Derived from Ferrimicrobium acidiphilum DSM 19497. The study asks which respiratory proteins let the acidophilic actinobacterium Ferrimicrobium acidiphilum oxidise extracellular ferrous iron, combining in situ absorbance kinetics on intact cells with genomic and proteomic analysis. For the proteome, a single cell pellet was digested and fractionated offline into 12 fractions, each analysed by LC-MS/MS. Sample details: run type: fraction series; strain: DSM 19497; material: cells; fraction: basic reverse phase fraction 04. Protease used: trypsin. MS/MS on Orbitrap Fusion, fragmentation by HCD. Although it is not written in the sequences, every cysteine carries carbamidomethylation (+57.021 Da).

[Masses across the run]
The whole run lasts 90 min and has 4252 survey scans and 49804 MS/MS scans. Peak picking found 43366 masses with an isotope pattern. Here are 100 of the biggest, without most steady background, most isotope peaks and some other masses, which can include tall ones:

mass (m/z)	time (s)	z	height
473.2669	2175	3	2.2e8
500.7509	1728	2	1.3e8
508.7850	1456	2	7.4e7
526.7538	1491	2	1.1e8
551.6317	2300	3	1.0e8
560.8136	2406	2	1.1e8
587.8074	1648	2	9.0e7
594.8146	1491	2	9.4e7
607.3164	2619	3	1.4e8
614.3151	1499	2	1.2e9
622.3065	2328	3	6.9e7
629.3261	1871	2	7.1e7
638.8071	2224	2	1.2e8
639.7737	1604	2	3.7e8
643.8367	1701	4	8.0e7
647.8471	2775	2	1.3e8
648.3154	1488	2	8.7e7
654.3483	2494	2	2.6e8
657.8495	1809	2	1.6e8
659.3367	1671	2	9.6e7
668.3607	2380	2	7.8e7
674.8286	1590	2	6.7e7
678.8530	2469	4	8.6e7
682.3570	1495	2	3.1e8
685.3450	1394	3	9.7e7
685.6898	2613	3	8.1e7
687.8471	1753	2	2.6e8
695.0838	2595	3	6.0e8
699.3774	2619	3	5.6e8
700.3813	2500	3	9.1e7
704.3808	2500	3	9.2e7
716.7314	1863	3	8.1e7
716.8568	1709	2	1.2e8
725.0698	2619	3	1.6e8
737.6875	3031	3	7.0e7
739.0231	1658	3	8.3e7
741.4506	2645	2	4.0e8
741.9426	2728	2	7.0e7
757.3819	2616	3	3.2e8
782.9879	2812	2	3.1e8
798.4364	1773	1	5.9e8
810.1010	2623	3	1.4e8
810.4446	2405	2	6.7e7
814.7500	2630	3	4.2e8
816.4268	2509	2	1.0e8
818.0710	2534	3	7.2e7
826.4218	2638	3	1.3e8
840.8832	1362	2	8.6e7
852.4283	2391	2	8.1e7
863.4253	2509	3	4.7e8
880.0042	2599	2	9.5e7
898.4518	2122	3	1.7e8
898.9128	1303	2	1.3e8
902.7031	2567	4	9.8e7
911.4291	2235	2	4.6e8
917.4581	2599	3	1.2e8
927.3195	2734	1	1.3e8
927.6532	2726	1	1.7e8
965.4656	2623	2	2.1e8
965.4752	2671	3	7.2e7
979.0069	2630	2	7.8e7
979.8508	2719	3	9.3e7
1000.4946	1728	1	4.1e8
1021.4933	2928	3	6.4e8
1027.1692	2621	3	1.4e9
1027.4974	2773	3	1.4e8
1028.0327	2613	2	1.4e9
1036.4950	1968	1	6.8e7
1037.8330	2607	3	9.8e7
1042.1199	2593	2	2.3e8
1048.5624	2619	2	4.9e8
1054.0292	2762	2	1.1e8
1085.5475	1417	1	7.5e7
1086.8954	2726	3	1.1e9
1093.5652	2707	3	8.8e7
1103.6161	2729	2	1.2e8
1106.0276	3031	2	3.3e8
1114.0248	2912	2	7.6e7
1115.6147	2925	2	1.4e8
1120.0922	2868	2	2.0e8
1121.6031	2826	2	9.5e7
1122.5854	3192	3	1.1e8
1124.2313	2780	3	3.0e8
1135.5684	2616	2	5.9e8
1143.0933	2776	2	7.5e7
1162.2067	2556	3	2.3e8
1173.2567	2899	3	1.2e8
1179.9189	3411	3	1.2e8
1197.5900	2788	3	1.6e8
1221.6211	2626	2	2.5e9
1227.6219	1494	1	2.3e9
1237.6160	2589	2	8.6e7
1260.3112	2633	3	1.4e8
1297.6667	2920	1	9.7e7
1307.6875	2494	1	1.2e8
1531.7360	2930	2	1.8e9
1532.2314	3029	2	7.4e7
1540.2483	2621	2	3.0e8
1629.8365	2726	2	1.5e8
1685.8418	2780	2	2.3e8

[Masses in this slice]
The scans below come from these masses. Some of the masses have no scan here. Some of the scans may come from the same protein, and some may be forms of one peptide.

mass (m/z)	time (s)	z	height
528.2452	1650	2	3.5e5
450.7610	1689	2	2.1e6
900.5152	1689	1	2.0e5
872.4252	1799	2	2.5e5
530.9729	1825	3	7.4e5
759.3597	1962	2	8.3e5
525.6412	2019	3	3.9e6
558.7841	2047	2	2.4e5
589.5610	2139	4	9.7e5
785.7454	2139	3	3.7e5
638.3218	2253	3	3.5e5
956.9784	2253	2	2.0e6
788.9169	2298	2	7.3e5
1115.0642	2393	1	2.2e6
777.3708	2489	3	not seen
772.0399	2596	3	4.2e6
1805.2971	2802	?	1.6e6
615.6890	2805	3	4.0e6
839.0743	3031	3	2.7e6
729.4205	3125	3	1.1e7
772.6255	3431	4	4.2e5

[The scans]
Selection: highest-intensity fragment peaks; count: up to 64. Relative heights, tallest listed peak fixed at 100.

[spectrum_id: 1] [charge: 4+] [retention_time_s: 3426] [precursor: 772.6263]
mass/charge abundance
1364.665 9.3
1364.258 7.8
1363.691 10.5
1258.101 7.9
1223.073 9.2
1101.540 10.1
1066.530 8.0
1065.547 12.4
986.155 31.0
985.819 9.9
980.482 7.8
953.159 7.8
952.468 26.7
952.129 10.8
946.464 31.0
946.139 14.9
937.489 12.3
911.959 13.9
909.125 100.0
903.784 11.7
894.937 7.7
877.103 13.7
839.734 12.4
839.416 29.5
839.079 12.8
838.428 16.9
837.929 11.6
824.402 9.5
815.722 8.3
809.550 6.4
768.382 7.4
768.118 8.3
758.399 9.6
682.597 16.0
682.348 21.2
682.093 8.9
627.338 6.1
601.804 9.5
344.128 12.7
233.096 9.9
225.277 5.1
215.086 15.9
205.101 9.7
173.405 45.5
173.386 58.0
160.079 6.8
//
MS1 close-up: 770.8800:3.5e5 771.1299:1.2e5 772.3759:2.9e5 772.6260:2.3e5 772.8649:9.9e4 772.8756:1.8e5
Proposed peptide: MTEPLAELENHFPEVFHQLMEIFER picked at isotope +1
Chance of being right: 90%
Source protein: Pyruvate, phosphate dikinase (ppdK, A0A0D8FS54)
Fragment annotation: 824.402 y6 | 937.489 y7 | 1065.547 y8 | 601.804 y9²⁺ | 837.929 y13²⁺ | 1101.540 y17²⁺ | 1258.101 y20²⁺ | 839.079 y20³⁺ | 909.125 y22³⁺ | 682.093 y22⁴⁺ | 952.129 y23³⁺ | 985.819 y24³⁺ | 233.096 b2 | 215.086 b2-H2O | 344.128 b3-H2O | 205.101 a2 | 768.118 parent-NH3⁴⁺ | 682.348 y22⁴⁺ M+1 | 682.597 y22⁴⁺ M+2 | 838.428 y13²⁺ M+1 | 839.416 y20³⁺ M+1 | 952.468 y23³⁺ M+1 | 986.155 y24³⁺ M+1

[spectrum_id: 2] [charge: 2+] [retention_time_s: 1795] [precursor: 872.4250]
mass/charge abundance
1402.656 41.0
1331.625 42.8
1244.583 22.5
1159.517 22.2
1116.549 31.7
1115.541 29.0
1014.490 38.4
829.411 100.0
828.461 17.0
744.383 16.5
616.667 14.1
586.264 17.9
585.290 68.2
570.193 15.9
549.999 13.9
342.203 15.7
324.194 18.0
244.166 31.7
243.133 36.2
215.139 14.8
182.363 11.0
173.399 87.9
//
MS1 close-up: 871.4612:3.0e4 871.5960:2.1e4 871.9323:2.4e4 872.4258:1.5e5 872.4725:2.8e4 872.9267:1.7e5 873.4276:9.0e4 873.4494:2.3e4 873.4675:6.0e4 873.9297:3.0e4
Proposed peptide: ELVASETGQPFPQ[Deamidated]DPK
Chance of being right: 95%
Source protein: Pyruvate, phosphate dikinase (ppdK, A0A0D8FS54)
Fragment annotation: 244.166 y2 | 585.290 y5 | 829.411 y7 | 1014.490 y9 | 1115.541 y10 | 1244.583 y11 | 1331.625 y12 | 1402.656 y13 | 243.133 b2 | 342.203 b3 | 324.194 b3-H2O | 215.139 a2 | 1116.549 y10 M+1

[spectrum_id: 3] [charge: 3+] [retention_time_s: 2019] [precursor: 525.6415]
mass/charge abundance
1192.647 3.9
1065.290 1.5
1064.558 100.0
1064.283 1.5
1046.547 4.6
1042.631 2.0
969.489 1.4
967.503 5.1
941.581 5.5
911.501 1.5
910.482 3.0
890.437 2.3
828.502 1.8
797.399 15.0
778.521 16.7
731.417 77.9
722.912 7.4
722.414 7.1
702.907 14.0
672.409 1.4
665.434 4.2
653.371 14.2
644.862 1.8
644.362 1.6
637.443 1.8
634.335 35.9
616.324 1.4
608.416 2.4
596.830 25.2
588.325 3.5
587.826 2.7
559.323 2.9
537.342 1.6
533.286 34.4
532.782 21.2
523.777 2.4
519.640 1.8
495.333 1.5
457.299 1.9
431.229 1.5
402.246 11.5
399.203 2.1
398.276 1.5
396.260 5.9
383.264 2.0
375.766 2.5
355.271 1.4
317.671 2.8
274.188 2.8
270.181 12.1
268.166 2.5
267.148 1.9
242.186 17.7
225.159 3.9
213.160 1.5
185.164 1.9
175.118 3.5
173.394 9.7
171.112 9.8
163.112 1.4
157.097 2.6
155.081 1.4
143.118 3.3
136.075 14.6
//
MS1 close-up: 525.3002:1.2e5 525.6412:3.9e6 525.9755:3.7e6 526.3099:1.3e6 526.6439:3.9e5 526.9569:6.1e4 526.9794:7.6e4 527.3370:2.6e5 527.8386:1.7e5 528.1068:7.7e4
Proposed peptide: LGVLKPGLYTMQVR
Chance of being right: 99%
Source protein: Pyruvate, phosphate dikinase (ppdK, A0A0D8FS54)
Fragment annotation: 175.118 y1 | 274.188 y2 | 402.246 y3 | 533.286 y4 | 267.148 y4²⁺ | 634.335 y5 | 317.671 y5²⁺ | 797.399 y6 | 399.203 y6²⁺ | 910.482 y7 | 967.503 y8 | 1064.558 y9 | 532.782 y9²⁺ | 1192.647 y10 | 596.830 y10²⁺ | 653.371 y11²⁺ | 702.907 y12²⁺ | 731.417 y13²⁺ | 171.112 b2 | 270.181 b3 | 383.264 b4 | 608.416 b6 | 665.434 b7 | 778.521 b8 | 941.581 b9 | 1042.631 b10 | 616.324 y5-H2O | 1046.547 y9-H2O | 523.777 y9-H2O²⁺ | 587.826 y10-H2O²⁺ | 644.362 y11-H2O²⁺ | 644.862 y11-NH3²⁺ | 722.414 y13-H2O²⁺ | 143.118 a2 | 242.186 a3 | 355.271 a4 | 637.443 a7 | 519.640 parent-H2O³⁺ | 155.081 internal PG | 157.097 internal GV | 185.164 internal VL-CO | 213.160 internal VL | 268.166 internal PGL | 396.260 internal LKPG | 398.276 internal GVLK | 431.229 internal PGLY | 136.075 imm(Y) | 588.325 y10-H2O²⁺ M+1 | 722.912 y13-H2O²⁺ M+1

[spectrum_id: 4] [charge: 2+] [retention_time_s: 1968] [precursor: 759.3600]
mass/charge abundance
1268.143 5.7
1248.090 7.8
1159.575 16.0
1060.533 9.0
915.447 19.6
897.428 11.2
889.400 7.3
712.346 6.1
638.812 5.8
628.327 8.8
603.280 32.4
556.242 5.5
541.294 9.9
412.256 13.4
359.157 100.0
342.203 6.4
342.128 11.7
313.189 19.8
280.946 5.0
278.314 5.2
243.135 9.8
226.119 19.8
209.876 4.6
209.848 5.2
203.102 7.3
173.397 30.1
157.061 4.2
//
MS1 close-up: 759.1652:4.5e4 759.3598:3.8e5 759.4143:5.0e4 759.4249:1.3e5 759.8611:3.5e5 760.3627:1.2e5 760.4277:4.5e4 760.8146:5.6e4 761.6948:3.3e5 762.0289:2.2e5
Against scan 2, this peptide measures about 226.13 Da lighter. Shared peaks include scan 2's b2 and b3. Shifted by that mass: scan 2's y5 to 359.157 (y3 here), y7 to 603.280 (y5 here), y10 to 889.400 (y8 here).
Proposed peptide: ELVASETGQPFPQD
Chance of being right: 90%
Source protein: Pyruvate, phosphate dikinase (ppdK, A0A0D8FS54)
Fragment annotation: 359.157 y3 | 603.280 y5 | 889.400 y8 | 243.135 b2 | 342.203 b3 | 915.447 b9 | 1159.575 b11 | 342.128 y3-NH3 | 897.428 b9-H2O | 226.119 internal QP

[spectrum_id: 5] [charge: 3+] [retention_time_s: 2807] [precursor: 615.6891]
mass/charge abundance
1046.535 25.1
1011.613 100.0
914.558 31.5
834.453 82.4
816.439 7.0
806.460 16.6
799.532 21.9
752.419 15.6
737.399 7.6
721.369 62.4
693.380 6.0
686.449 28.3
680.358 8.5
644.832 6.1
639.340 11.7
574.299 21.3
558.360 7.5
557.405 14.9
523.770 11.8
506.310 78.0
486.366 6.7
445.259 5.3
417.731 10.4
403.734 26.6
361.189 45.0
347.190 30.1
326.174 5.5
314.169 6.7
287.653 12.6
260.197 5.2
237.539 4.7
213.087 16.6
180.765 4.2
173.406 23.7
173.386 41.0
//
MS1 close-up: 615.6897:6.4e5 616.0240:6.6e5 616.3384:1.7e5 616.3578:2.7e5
Proposed peptide: PPLHEFLPDIEALLIK
Chance of being right: 99%
Source protein: Pyruvate, phosphate dikinase (ppdK, A0A0D8FS54)
Fragment annotation: 260.197 y2 | 486.366 y4 | 557.405 y5 | 686.449 y6 | 799.532 y7 | 914.558 y8 | 1011.613 y9 | 506.310 y9²⁺ | 445.259 b4 | 574.299 b5 | 287.653 b5²⁺ | 721.369 b6 | 361.189 b6²⁺ | 834.453 b7 | 417.731 b7²⁺ | 1046.535 b9 | 523.770 b9²⁺ | 644.832 b11²⁺ | 680.358 b12²⁺ | 816.439 b7-H2O | 806.460 a7 | 213.087 internal PD | 326.174 internal LPD | 639.340 internal PDIEAL | 737.399 internal PLHEFL

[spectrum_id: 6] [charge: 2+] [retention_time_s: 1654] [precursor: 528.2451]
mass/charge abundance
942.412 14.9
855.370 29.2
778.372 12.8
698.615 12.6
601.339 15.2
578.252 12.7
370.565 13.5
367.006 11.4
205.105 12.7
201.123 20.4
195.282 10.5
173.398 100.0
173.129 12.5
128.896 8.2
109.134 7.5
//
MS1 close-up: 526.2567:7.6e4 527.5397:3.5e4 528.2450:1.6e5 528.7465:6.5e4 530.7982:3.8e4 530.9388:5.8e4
Proposed peptide: ISPDHLDQM
Chance of being right: 80%
Lower-ranked matches: another sequence or form, 20%
Source protein: Pyruvate, phosphate dikinase (ppdK, A0A0D8FS54), if the peptide is right
Fragment annotation: 855.370 y7 | 942.412 y8 | 201.123 b2 | 778.372 b7 | 173.129 a2

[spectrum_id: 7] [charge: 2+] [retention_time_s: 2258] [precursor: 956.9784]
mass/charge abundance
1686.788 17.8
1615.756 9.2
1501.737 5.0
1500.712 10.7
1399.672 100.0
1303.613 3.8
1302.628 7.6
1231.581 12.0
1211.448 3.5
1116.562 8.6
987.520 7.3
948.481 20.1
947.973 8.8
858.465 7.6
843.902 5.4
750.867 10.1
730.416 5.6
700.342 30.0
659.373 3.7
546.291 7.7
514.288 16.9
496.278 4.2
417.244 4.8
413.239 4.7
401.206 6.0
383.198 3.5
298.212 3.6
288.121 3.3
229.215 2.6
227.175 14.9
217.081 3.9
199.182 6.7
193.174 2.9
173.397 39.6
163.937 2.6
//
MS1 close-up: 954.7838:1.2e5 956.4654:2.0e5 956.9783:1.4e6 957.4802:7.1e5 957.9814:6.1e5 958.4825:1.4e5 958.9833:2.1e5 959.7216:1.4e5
Proposed peptide: ILADTPADEEQALEELR
Chance of being right: 99%
Source protein: Pyruvate, phosphate dikinase (ppdK, A0A0D8FS54)
Fragment annotation: 417.244 y3 | 546.291 y4 | 659.373 y5 | 730.416 y6 | 858.465 y7 | 987.520 y8 | 1116.562 y9 | 1231.581 y10 | 1302.628 y11 | 1399.672 y12 | 700.342 y12²⁺ | 1500.712 y13 | 750.867 y13²⁺ | 1615.756 y14 | 1686.788 y15 | 843.902 y15²⁺ | 227.175 b2 | 298.212 b3 | 413.239 b4 | 514.288 b5 | 496.278 b5-H2O | 199.182 a2 | 947.973 parent-H2O²⁺ | 948.481 parent-NH3²⁺ | 217.081 internal DT | 288.121 internal ADT | 401.206 internal LADT

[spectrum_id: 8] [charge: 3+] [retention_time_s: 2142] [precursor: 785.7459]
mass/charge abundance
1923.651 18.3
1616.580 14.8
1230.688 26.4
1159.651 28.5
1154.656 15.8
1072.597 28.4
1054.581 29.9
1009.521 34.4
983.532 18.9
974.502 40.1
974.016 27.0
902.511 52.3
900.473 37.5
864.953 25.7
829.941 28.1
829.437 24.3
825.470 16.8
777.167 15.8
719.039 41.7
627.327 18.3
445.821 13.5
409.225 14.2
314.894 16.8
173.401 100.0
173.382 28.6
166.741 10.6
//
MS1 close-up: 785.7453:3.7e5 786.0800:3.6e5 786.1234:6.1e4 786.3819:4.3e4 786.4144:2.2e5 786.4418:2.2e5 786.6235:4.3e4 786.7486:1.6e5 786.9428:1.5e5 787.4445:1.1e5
Proposed peptide: ISHAFAAGVQGYVASAHDLATIR
Chance of being right: 90%
Source protein: Orotidine 5'-phosphate decarboxylase (pyrF, A0A0D8FSU2)
Fragment annotation: 825.470 y7 | 983.532 y9 | 1054.581 y10 | 829.437 y16²⁺ | 864.953 y17²⁺ | 900.473 y18²⁺ | 974.016 y19²⁺ | 1009.521 y20²⁺ | 719.039 y21³⁺ | 409.225 b4 | 627.327 b6 | 829.941 y16²⁺ M+1

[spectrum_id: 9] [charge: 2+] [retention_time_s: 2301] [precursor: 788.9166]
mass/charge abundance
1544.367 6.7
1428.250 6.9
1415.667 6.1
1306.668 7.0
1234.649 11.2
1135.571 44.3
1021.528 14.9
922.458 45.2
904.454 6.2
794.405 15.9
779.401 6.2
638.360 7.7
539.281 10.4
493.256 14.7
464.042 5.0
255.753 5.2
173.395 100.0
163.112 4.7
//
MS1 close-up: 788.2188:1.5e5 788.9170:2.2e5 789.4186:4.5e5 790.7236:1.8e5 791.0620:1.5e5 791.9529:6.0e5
Proposed peptide: LGTAVNVQAMVFGNR
Chance of being right: 90%
Source protein: Pyruvate, phosphate dikinase (ppdK, A0A0D8FS54)
Fragment annotation: 493.256 y4 | 794.405 y7 | 922.458 y8 | 1021.528 y9 | 1135.571 y10 | 1234.649 y11 | 539.281 b6-NH3 | 638.360 b7-NH3

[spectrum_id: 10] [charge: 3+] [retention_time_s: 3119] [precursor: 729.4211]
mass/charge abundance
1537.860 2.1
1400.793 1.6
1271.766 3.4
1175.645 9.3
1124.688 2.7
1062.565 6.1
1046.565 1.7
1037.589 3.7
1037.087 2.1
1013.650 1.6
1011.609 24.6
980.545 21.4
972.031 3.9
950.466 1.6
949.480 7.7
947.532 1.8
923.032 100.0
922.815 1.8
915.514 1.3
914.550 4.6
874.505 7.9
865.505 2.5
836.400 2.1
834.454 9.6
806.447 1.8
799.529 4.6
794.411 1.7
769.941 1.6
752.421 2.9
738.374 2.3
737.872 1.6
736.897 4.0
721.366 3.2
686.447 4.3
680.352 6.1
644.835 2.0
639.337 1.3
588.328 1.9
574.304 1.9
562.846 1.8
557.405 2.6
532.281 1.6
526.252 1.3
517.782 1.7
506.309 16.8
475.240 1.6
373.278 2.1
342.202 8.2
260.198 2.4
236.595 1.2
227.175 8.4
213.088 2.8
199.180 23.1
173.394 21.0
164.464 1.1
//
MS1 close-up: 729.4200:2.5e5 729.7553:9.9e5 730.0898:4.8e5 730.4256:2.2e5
Compared with scan 5, this peptide measures about 341.20 Da heavier. Recurring here: scan 5's y2, y5, y6, y7, y8, y9 and y9²⁺. Shifted by that mass, divided by the ion's charge: scan 5's b6 to 1062.565 (b9 here), b7 to 1175.645 (b10 here), b7²⁺ to 588.328 (b10²⁺ here).
Proposed peptide: LLDPPLHEFLPDIEALLIK
Chance of being right: 99%
Source protein: Pyruvate, phosphate dikinase (ppdK, A0A0D8FS54)
Fragment annotation: 260.198 y2 | 373.278 y3 | 557.405 y5 | 686.447 y6 | 799.529 y7 | 914.550 y8 | 1011.609 y9 | 506.309 y9²⁺ | 1124.688 y10 | 562.846 y10²⁺ | 1271.766 y11 | 1400.793 y12 | 1537.860 y13 | 874.505 y15²⁺ | 923.032 y16²⁺ | 980.545 y17²⁺ | 1037.087 y18²⁺ | 227.175 b2 | 342.202 b3 | 1062.565 b9 | 1175.645 b10 | 588.328 b10²⁺ | 865.505 y15-H2O²⁺ | 972.031 y17-NH3²⁺ | 199.180 a2 | 213.088 internal DP | 526.252 internal PDIEA | 639.337 internal PDIEAL | 721.366 internal PPLHEF | 1037.589 y18²⁺ M+1

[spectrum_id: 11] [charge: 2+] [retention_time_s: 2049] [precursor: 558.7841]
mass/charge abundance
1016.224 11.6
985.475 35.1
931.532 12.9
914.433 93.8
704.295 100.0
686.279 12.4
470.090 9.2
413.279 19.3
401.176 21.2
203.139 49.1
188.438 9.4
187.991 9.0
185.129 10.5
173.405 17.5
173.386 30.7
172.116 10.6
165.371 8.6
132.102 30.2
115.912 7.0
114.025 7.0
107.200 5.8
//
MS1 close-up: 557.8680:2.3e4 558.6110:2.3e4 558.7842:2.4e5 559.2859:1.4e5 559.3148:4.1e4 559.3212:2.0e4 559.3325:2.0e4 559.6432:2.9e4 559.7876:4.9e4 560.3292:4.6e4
Proposed peptide: KADEEMPIAL
Chance of being right: 80%
Lower-ranked matches: another sequence or form, 20%
Source protein: Orotidine 5'-phosphate decarboxylase (pyrF, A0A0D8FSU2), if the peptide is right
Fragment annotation: 132.102 y1 | 203.139 y2 | 413.279 y4 | 704.295 b6 | 401.176 b7²⁺ | 914.433 b8 | 985.475 b9 | 185.129 y2-H2O | 686.279 b6-H2O

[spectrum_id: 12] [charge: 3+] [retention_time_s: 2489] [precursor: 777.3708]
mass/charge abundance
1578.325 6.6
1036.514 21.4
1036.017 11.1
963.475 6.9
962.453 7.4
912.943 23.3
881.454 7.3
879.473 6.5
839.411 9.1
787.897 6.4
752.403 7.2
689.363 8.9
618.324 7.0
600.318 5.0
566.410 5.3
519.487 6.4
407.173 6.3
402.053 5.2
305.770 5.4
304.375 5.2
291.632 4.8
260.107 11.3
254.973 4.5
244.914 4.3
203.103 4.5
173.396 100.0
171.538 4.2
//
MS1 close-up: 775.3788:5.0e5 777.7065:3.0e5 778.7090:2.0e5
Proposed peptide: MQFVFSFDYPHEIAPM[Oxidation]NLK
Chance of being right: 90%
Source protein: Pyruvate, phosphate dikinase (ppdK, A0A0D8FS54)
Fragment annotation: 618.324 y5 | 689.363 y6 | 839.411 y14²⁺ | 912.943 y15²⁺ | 962.453 y16²⁺ | 1036.017 y17²⁺ | 260.107 b2 | 407.173 b3 | 1036.514 y17²⁺ M+1

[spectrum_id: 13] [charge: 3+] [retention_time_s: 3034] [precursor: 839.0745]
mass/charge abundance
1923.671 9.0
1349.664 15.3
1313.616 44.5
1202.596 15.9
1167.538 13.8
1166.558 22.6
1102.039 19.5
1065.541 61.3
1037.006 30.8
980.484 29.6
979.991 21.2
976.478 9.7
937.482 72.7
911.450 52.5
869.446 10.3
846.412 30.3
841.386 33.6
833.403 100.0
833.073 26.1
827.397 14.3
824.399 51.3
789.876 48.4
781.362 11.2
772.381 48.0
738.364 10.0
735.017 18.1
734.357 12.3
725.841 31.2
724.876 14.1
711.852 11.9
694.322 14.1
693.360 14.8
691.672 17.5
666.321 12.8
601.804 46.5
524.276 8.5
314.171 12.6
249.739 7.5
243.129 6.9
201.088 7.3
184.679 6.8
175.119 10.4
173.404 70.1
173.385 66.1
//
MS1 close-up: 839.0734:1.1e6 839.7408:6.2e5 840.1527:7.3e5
Proposed peptide: AELENHFPEVFHQLMEIFER
Chance of being right: 99%
Source protein: Pyruvate, phosphate dikinase (ppdK, A0A0D8FS54)
Fragment annotation: 175.119 y1 | 693.360 y5 | 824.399 y6 | 937.482 y7 | 1065.541 y8 | 1202.596 y9 | 601.804 y9²⁺ | 1349.664 y10 | 724.876 y11²⁺ | 911.450 y14²⁺ | 979.991 y15²⁺ | 1037.006 y16²⁺ | 772.381 y18³⁺ | 201.088 b2 | 314.171 b3 | 694.322 b6 | 841.386 b7 | 1166.558 b10 | 1313.616 b11 | 725.841 b12²⁺ | 789.876 b13²⁺ | 846.412 b14²⁺ | 524.276 y8-H2O²⁺ | 666.321 y10-H2O²⁺ | 781.362 b13-NH3²⁺ | 833.073 parent-H2O³⁺ | 833.403 parent-NH3³⁺ | 980.484 y15²⁺ M+1

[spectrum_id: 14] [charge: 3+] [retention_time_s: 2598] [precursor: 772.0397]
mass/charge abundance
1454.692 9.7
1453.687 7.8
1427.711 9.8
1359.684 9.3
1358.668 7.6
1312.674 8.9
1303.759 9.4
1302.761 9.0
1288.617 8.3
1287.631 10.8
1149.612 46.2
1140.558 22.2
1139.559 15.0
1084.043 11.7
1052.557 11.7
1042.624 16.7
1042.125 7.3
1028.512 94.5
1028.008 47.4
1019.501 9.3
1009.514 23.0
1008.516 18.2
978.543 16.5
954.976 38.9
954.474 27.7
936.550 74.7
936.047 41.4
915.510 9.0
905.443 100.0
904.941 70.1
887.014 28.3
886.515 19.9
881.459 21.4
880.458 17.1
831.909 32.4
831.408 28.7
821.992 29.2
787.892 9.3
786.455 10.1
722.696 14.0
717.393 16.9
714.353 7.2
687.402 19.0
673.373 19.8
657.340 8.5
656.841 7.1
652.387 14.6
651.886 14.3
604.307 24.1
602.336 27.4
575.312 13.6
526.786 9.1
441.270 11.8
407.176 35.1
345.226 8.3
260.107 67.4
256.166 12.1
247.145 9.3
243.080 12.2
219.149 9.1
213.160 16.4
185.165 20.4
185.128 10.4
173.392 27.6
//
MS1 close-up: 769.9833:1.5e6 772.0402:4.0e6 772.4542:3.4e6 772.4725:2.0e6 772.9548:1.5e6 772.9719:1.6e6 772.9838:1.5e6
Against scan 12, the neutral mass is about 15.99 Da lighter. Shared peaks include scan 12's b2 and b3. Shifted by that mass, divided by the ion's charge: that scan's y5 to 602.336, y6 to 673.373, y14²⁺ to 831.408, y15²⁺ to 904.941, y16²⁺ to 954.474.
Proposed peptide: MQFVFSFDYPHEIAPMNLK
Chance of being right: 99%
Source protein: Pyruvate, phosphate dikinase (ppdK, A0A0D8FS54)
Fragment annotation: 602.336 y5 | 673.373 y6 | 786.455 y7 | 915.510 y8 | 1052.557 y9 | 526.786 y9²⁺ | 1149.612 y10 | 575.312 y10²⁺ | 1312.674 y11 | 656.841 y11²⁺ | 1427.711 y12 | 714.353 y12²⁺ | 787.892 y13²⁺ | 831.408 y14²⁺ | 904.941 y15²⁺ | 954.474 y16²⁺ | 1028.008 y17²⁺ | 260.107 b2 | 407.176 b3 | 1019.501 y17-NH3²⁺ | 243.080 b2-NH3 | 657.340 y11²⁺ M+1 | 831.909 y14²⁺ M+1 | 905.443 y15²⁺ M+1 | 954.976 y16²⁺ M+1 | 1028.512 y17²⁺ M+1
Probably co-isolated: ALAFMQYLGSDGLR [z=2] - 185.128 b2 | 256.166 b3 | 345.226 y3 | 604.307 y6 | 717.393 y7 | 880.458 y8 | 1008.516 y9 | 1139.559 y10

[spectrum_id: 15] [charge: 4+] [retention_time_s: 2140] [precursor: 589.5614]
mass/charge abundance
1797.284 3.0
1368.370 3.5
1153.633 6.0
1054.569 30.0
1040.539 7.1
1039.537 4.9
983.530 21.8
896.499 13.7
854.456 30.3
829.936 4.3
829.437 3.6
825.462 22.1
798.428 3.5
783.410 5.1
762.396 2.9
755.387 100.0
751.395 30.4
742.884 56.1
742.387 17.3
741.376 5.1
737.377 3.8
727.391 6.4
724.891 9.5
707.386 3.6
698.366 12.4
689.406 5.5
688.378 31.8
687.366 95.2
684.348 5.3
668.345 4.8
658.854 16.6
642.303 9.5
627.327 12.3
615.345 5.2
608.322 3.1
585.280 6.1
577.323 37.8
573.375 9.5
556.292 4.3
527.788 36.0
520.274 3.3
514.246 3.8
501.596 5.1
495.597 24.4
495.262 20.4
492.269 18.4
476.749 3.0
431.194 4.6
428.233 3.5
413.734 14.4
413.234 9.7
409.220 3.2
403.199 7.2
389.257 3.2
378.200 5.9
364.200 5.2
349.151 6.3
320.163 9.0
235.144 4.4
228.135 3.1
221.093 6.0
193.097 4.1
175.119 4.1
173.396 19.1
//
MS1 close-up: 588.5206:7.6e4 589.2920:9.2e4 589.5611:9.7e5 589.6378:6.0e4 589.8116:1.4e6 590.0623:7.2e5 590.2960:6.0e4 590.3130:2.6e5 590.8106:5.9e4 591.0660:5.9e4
Same neutral mass as scan 8, in a different charge state and at about the same time. Shared peaks include scan 8's b4, b6, y7, y9, y10 and y16²⁺.
Proposed peptide: ISHAFAAGVQGYVASAHDLATIR
Chance of being right: 99%
Source protein: Orotidine 5'-phosphate decarboxylase (pyrF, A0A0D8FSU2)
Fragment annotation: 175.119 y1 | 573.375 y5 | 825.462 y7 | 413.234 y7²⁺ | 896.499 y8 | 983.530 y9 | 492.269 y9²⁺ | 1054.569 y10 | 527.788 y10²⁺ | 1153.633 y11 | 577.323 y11²⁺ | 658.854 y12²⁺ | 687.366 y13²⁺ | 751.395 y14²⁺ | 829.437 y16²⁺ | 409.220 b4 | 556.292 b5 | 627.327 b6 | 698.366 b7 | 755.387 b8 | 378.200 b8²⁺ | 854.456 b9 | 1039.537 b11 | 520.274 b11²⁺ | 742.387 y14-H2O²⁺ | 742.884 y14-NH3²⁺ | 737.377 b8-H2O | 727.391 a8 | 193.097 internal GY-CO | 221.093 internal GY | 228.135 internal VQ | 320.163 internal GYV | 349.151 internal QGY | 829.936 y16²⁺ M+1

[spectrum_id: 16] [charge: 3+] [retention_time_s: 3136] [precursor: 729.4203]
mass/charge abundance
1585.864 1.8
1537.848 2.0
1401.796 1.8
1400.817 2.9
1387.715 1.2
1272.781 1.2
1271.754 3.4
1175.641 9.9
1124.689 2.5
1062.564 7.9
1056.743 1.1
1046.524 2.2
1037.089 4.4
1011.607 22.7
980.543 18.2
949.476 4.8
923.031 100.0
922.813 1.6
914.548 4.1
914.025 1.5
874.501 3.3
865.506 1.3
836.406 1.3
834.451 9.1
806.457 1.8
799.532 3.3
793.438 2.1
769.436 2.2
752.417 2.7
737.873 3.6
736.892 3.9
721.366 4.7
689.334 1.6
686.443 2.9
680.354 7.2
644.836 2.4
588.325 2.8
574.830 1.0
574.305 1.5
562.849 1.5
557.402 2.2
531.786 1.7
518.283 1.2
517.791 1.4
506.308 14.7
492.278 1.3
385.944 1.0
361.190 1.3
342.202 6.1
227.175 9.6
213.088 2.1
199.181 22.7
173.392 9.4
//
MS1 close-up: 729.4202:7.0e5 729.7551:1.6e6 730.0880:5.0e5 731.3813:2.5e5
Same precursor as scan 10 and at about the same time. Recurring here: scan 10's y10²⁺, y11, y12, y13, y15²⁺, y16²⁺, y17²⁺ and y18²⁺.
Proposed peptide: LLDPPLHEFLPDIEALLIK
Chance of being right: 99%
Source protein: Pyruvate, phosphate dikinase (ppdK, A0A0D8FS54)
Fragment annotation: 557.402 y5 | 686.443 y6 | 799.532 y7 | 914.548 y8 | 1011.607 y9 | 506.308 y9²⁺ | 1124.689 y10 | 562.849 y10²⁺ | 1271.754 y11 | 1400.817 y12 | 1537.848 y13 | 769.436 y13²⁺ | 874.501 y15²⁺ | 923.031 y16²⁺ | 980.543 y17²⁺ | 1037.089 y18²⁺ | 227.175 b2 | 342.202 b3 | 1062.564 b9 | 531.786 b9²⁺ | 1175.641 b10 | 588.325 b10²⁺ | 1387.715 b12 | 865.506 y15-H2O²⁺ | 914.025 y16-H2O²⁺ | 199.181 a2 | 213.088 internal DP | 721.366 internal PPLHEF

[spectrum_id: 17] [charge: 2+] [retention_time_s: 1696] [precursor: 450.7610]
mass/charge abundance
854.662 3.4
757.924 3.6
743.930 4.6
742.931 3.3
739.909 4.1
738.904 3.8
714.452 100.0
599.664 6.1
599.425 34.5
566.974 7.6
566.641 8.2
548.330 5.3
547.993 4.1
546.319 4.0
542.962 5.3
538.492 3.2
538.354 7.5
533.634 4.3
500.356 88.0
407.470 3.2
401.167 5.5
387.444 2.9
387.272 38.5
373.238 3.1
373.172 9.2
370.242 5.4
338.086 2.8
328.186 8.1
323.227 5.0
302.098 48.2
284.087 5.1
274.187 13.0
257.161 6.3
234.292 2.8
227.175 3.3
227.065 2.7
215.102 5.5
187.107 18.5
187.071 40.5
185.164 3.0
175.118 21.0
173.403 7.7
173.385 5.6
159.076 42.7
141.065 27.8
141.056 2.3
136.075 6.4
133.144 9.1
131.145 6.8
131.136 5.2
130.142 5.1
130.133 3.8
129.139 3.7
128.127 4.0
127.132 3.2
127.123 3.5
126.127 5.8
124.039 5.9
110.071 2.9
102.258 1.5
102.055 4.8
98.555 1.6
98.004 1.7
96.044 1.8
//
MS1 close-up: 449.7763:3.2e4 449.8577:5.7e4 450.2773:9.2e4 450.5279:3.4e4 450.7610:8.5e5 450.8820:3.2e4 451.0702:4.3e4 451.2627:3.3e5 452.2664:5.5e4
Proposed peptide: GEDVILVR
Chance of being right: 99%
Source protein: Pyruvate, phosphate dikinase (ppdK, A0A0D8FS54)
Fragment annotation: 175.118 y1 | 274.187 y2 | 387.272 y3 | 500.356 y4 | 599.425 y5 | 714.452 y6 | 187.071 b2 | 302.098 b3 | 401.167 b4 | 257.161 y2-NH3 | 370.242 y3-NH3 | 284.087 b3-H2O | 159.076 a2 | 373.172 a4 | 187.107 internal DV-CO | 215.102 internal DV | 227.175 internal IL | 328.186 internal DVI | 102.055 imm(E)

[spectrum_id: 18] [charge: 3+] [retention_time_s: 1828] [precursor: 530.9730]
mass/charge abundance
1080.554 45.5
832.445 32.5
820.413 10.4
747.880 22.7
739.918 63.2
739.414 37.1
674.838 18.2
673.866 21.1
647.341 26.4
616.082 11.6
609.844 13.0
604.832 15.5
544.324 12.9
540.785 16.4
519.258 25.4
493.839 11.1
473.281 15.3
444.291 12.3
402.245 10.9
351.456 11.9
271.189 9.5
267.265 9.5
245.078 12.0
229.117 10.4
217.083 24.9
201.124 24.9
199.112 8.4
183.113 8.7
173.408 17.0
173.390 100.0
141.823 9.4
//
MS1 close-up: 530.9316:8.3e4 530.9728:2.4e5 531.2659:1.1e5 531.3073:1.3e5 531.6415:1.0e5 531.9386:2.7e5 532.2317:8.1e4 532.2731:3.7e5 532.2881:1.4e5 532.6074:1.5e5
Relative to scan 3, the neutral mass is about 15.99 Da heavier. Recurring here: scan 3's y3. Shifted by that mass, divided by the ion's charge: scan 3's y9 to 1080.554, y9²⁺ to 540.785, y10²⁺ to 604.832, y13²⁺ to 739.414.
Proposed peptide: LGVLKPGLYTM[Oxidation]QVR
Chance of being right: 90%
Source protein: Pyruvate, phosphate dikinase (ppdK, A0A0D8FS54)
Fragment annotation: 402.245 y3 | 1080.554 y9 | 540.785 y9²⁺ | 604.832 y10²⁺ | 739.414 y13²⁺ | 739.918 y13²⁺ M+1

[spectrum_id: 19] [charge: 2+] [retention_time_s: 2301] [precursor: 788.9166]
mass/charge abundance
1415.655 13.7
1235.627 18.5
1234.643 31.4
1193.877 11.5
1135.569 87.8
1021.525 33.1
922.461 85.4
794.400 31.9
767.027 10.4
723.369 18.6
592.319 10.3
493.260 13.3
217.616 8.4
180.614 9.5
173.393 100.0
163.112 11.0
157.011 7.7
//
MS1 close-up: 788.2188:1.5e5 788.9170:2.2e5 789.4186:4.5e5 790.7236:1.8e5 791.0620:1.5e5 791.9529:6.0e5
Same precursor as scan 9 and at about the same time. Shared peaks include scan 9's y4, y7, y8, y9, y10 and y11.
Proposed peptide: LGTAVNVQAMVFGNR
Chance of being right: 99%
Source protein: Pyruvate, phosphate dikinase (ppdK, A0A0D8FS54)
Fragment annotation: 493.260 y4 | 592.319 y5 | 723.369 y6 | 794.400 y7 | 922.461 y8 | 1021.525 y9 | 1135.569 y10 | 1234.643 y11

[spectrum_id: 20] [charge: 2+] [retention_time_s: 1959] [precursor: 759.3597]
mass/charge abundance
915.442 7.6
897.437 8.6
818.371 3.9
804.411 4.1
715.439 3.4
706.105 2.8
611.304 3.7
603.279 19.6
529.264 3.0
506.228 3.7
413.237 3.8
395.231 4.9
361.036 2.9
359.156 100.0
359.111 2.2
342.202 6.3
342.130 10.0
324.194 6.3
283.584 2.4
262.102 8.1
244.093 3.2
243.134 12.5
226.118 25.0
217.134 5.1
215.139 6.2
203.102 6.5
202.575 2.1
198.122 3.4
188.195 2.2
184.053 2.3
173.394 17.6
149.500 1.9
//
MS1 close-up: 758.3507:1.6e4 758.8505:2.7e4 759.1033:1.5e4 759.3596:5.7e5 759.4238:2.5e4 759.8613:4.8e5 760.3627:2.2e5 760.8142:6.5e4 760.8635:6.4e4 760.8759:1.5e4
The same precursor as scan 4 and at about the same time. Shared peaks include scan 4's b2, b3, b9, y3 and y5.
Proposed peptide: ELVASETGQPFPQD
Chance of being right: 99%
Source protein: Pyruvate, phosphate dikinase (ppdK, A0A0D8FS54)
Fragment annotation: 262.102 y2 | 359.156 y3 | 506.228 y4 | 603.279 y5 | 243.134 b2 | 342.202 b3 | 413.237 b4 | 915.442 b9 | 244.093 y2-H2O | 342.130 y3-NH3 | 324.194 b3-H2O | 395.231 b4-H2O | 611.304 b6-H2O | 897.437 b9-H2O | 215.139 a2 | 198.122 internal QP-CO | 226.118 internal QP

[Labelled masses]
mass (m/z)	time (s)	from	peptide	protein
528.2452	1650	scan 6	ISPDHLDQM (uncertain)	ppdK, if the peptide is right
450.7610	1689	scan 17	GEDVILVR	ppdK
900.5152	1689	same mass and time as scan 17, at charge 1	GEDVILVR	ppdK
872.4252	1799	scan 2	ELVASETGQPFPQ[Deamidated]DPK	ppdK
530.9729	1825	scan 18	LGVLKPGLYTM[Oxidation]QVR	ppdK
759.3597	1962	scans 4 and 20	ELVASETGQPFPQD	ppdK
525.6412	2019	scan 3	LGVLKPGLYTMQVR	ppdK
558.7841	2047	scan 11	KADEEMPIAL (uncertain)	pyrF, if the peptide is right
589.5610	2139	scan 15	ISHAFAAGVQGYVASAHDLATIR	pyrF
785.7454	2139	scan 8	ISHAFAAGVQGYVASAHDLATIR	pyrF
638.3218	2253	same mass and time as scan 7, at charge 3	ILADTPADEEQALEELR	ppdK
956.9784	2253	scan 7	ILADTPADEEQALEELR	ppdK
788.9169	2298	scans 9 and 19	LGTAVNVQAMVFGNR	ppdK
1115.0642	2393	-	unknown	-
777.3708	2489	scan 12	MQFVFSFDYPHEIAPM[Oxidation]NLK	ppdK
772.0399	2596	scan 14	MQFVFSFDYPHEIAPMNLK	ppdK
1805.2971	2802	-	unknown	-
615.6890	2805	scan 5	PPLHEFLPDIEALLIK	ppdK
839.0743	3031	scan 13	AELENHFPEVFHQLMEIFER	ppdK
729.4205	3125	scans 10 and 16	LLDPPLHEFLPDIEALLIK	ppdK
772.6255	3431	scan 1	MTEPLAELENHFPEVFHQLMEIFER picked at isotope +1	ppdK

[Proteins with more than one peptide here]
- Scans 1, 2, 3, 4, 5, 7, 9, 10, 12, 13, 14, 16, 17, 18, 19 and 20: 11 peptides of Pyruvate, phosphate dikinase (ppdK, A0A0D8FS54). These scans cover residues 1-19, 187-202, 234-248, 288-312, 421-428, 579-595, 618-636 and 670-683 of its 873 residues. Scan 6 may belong here too.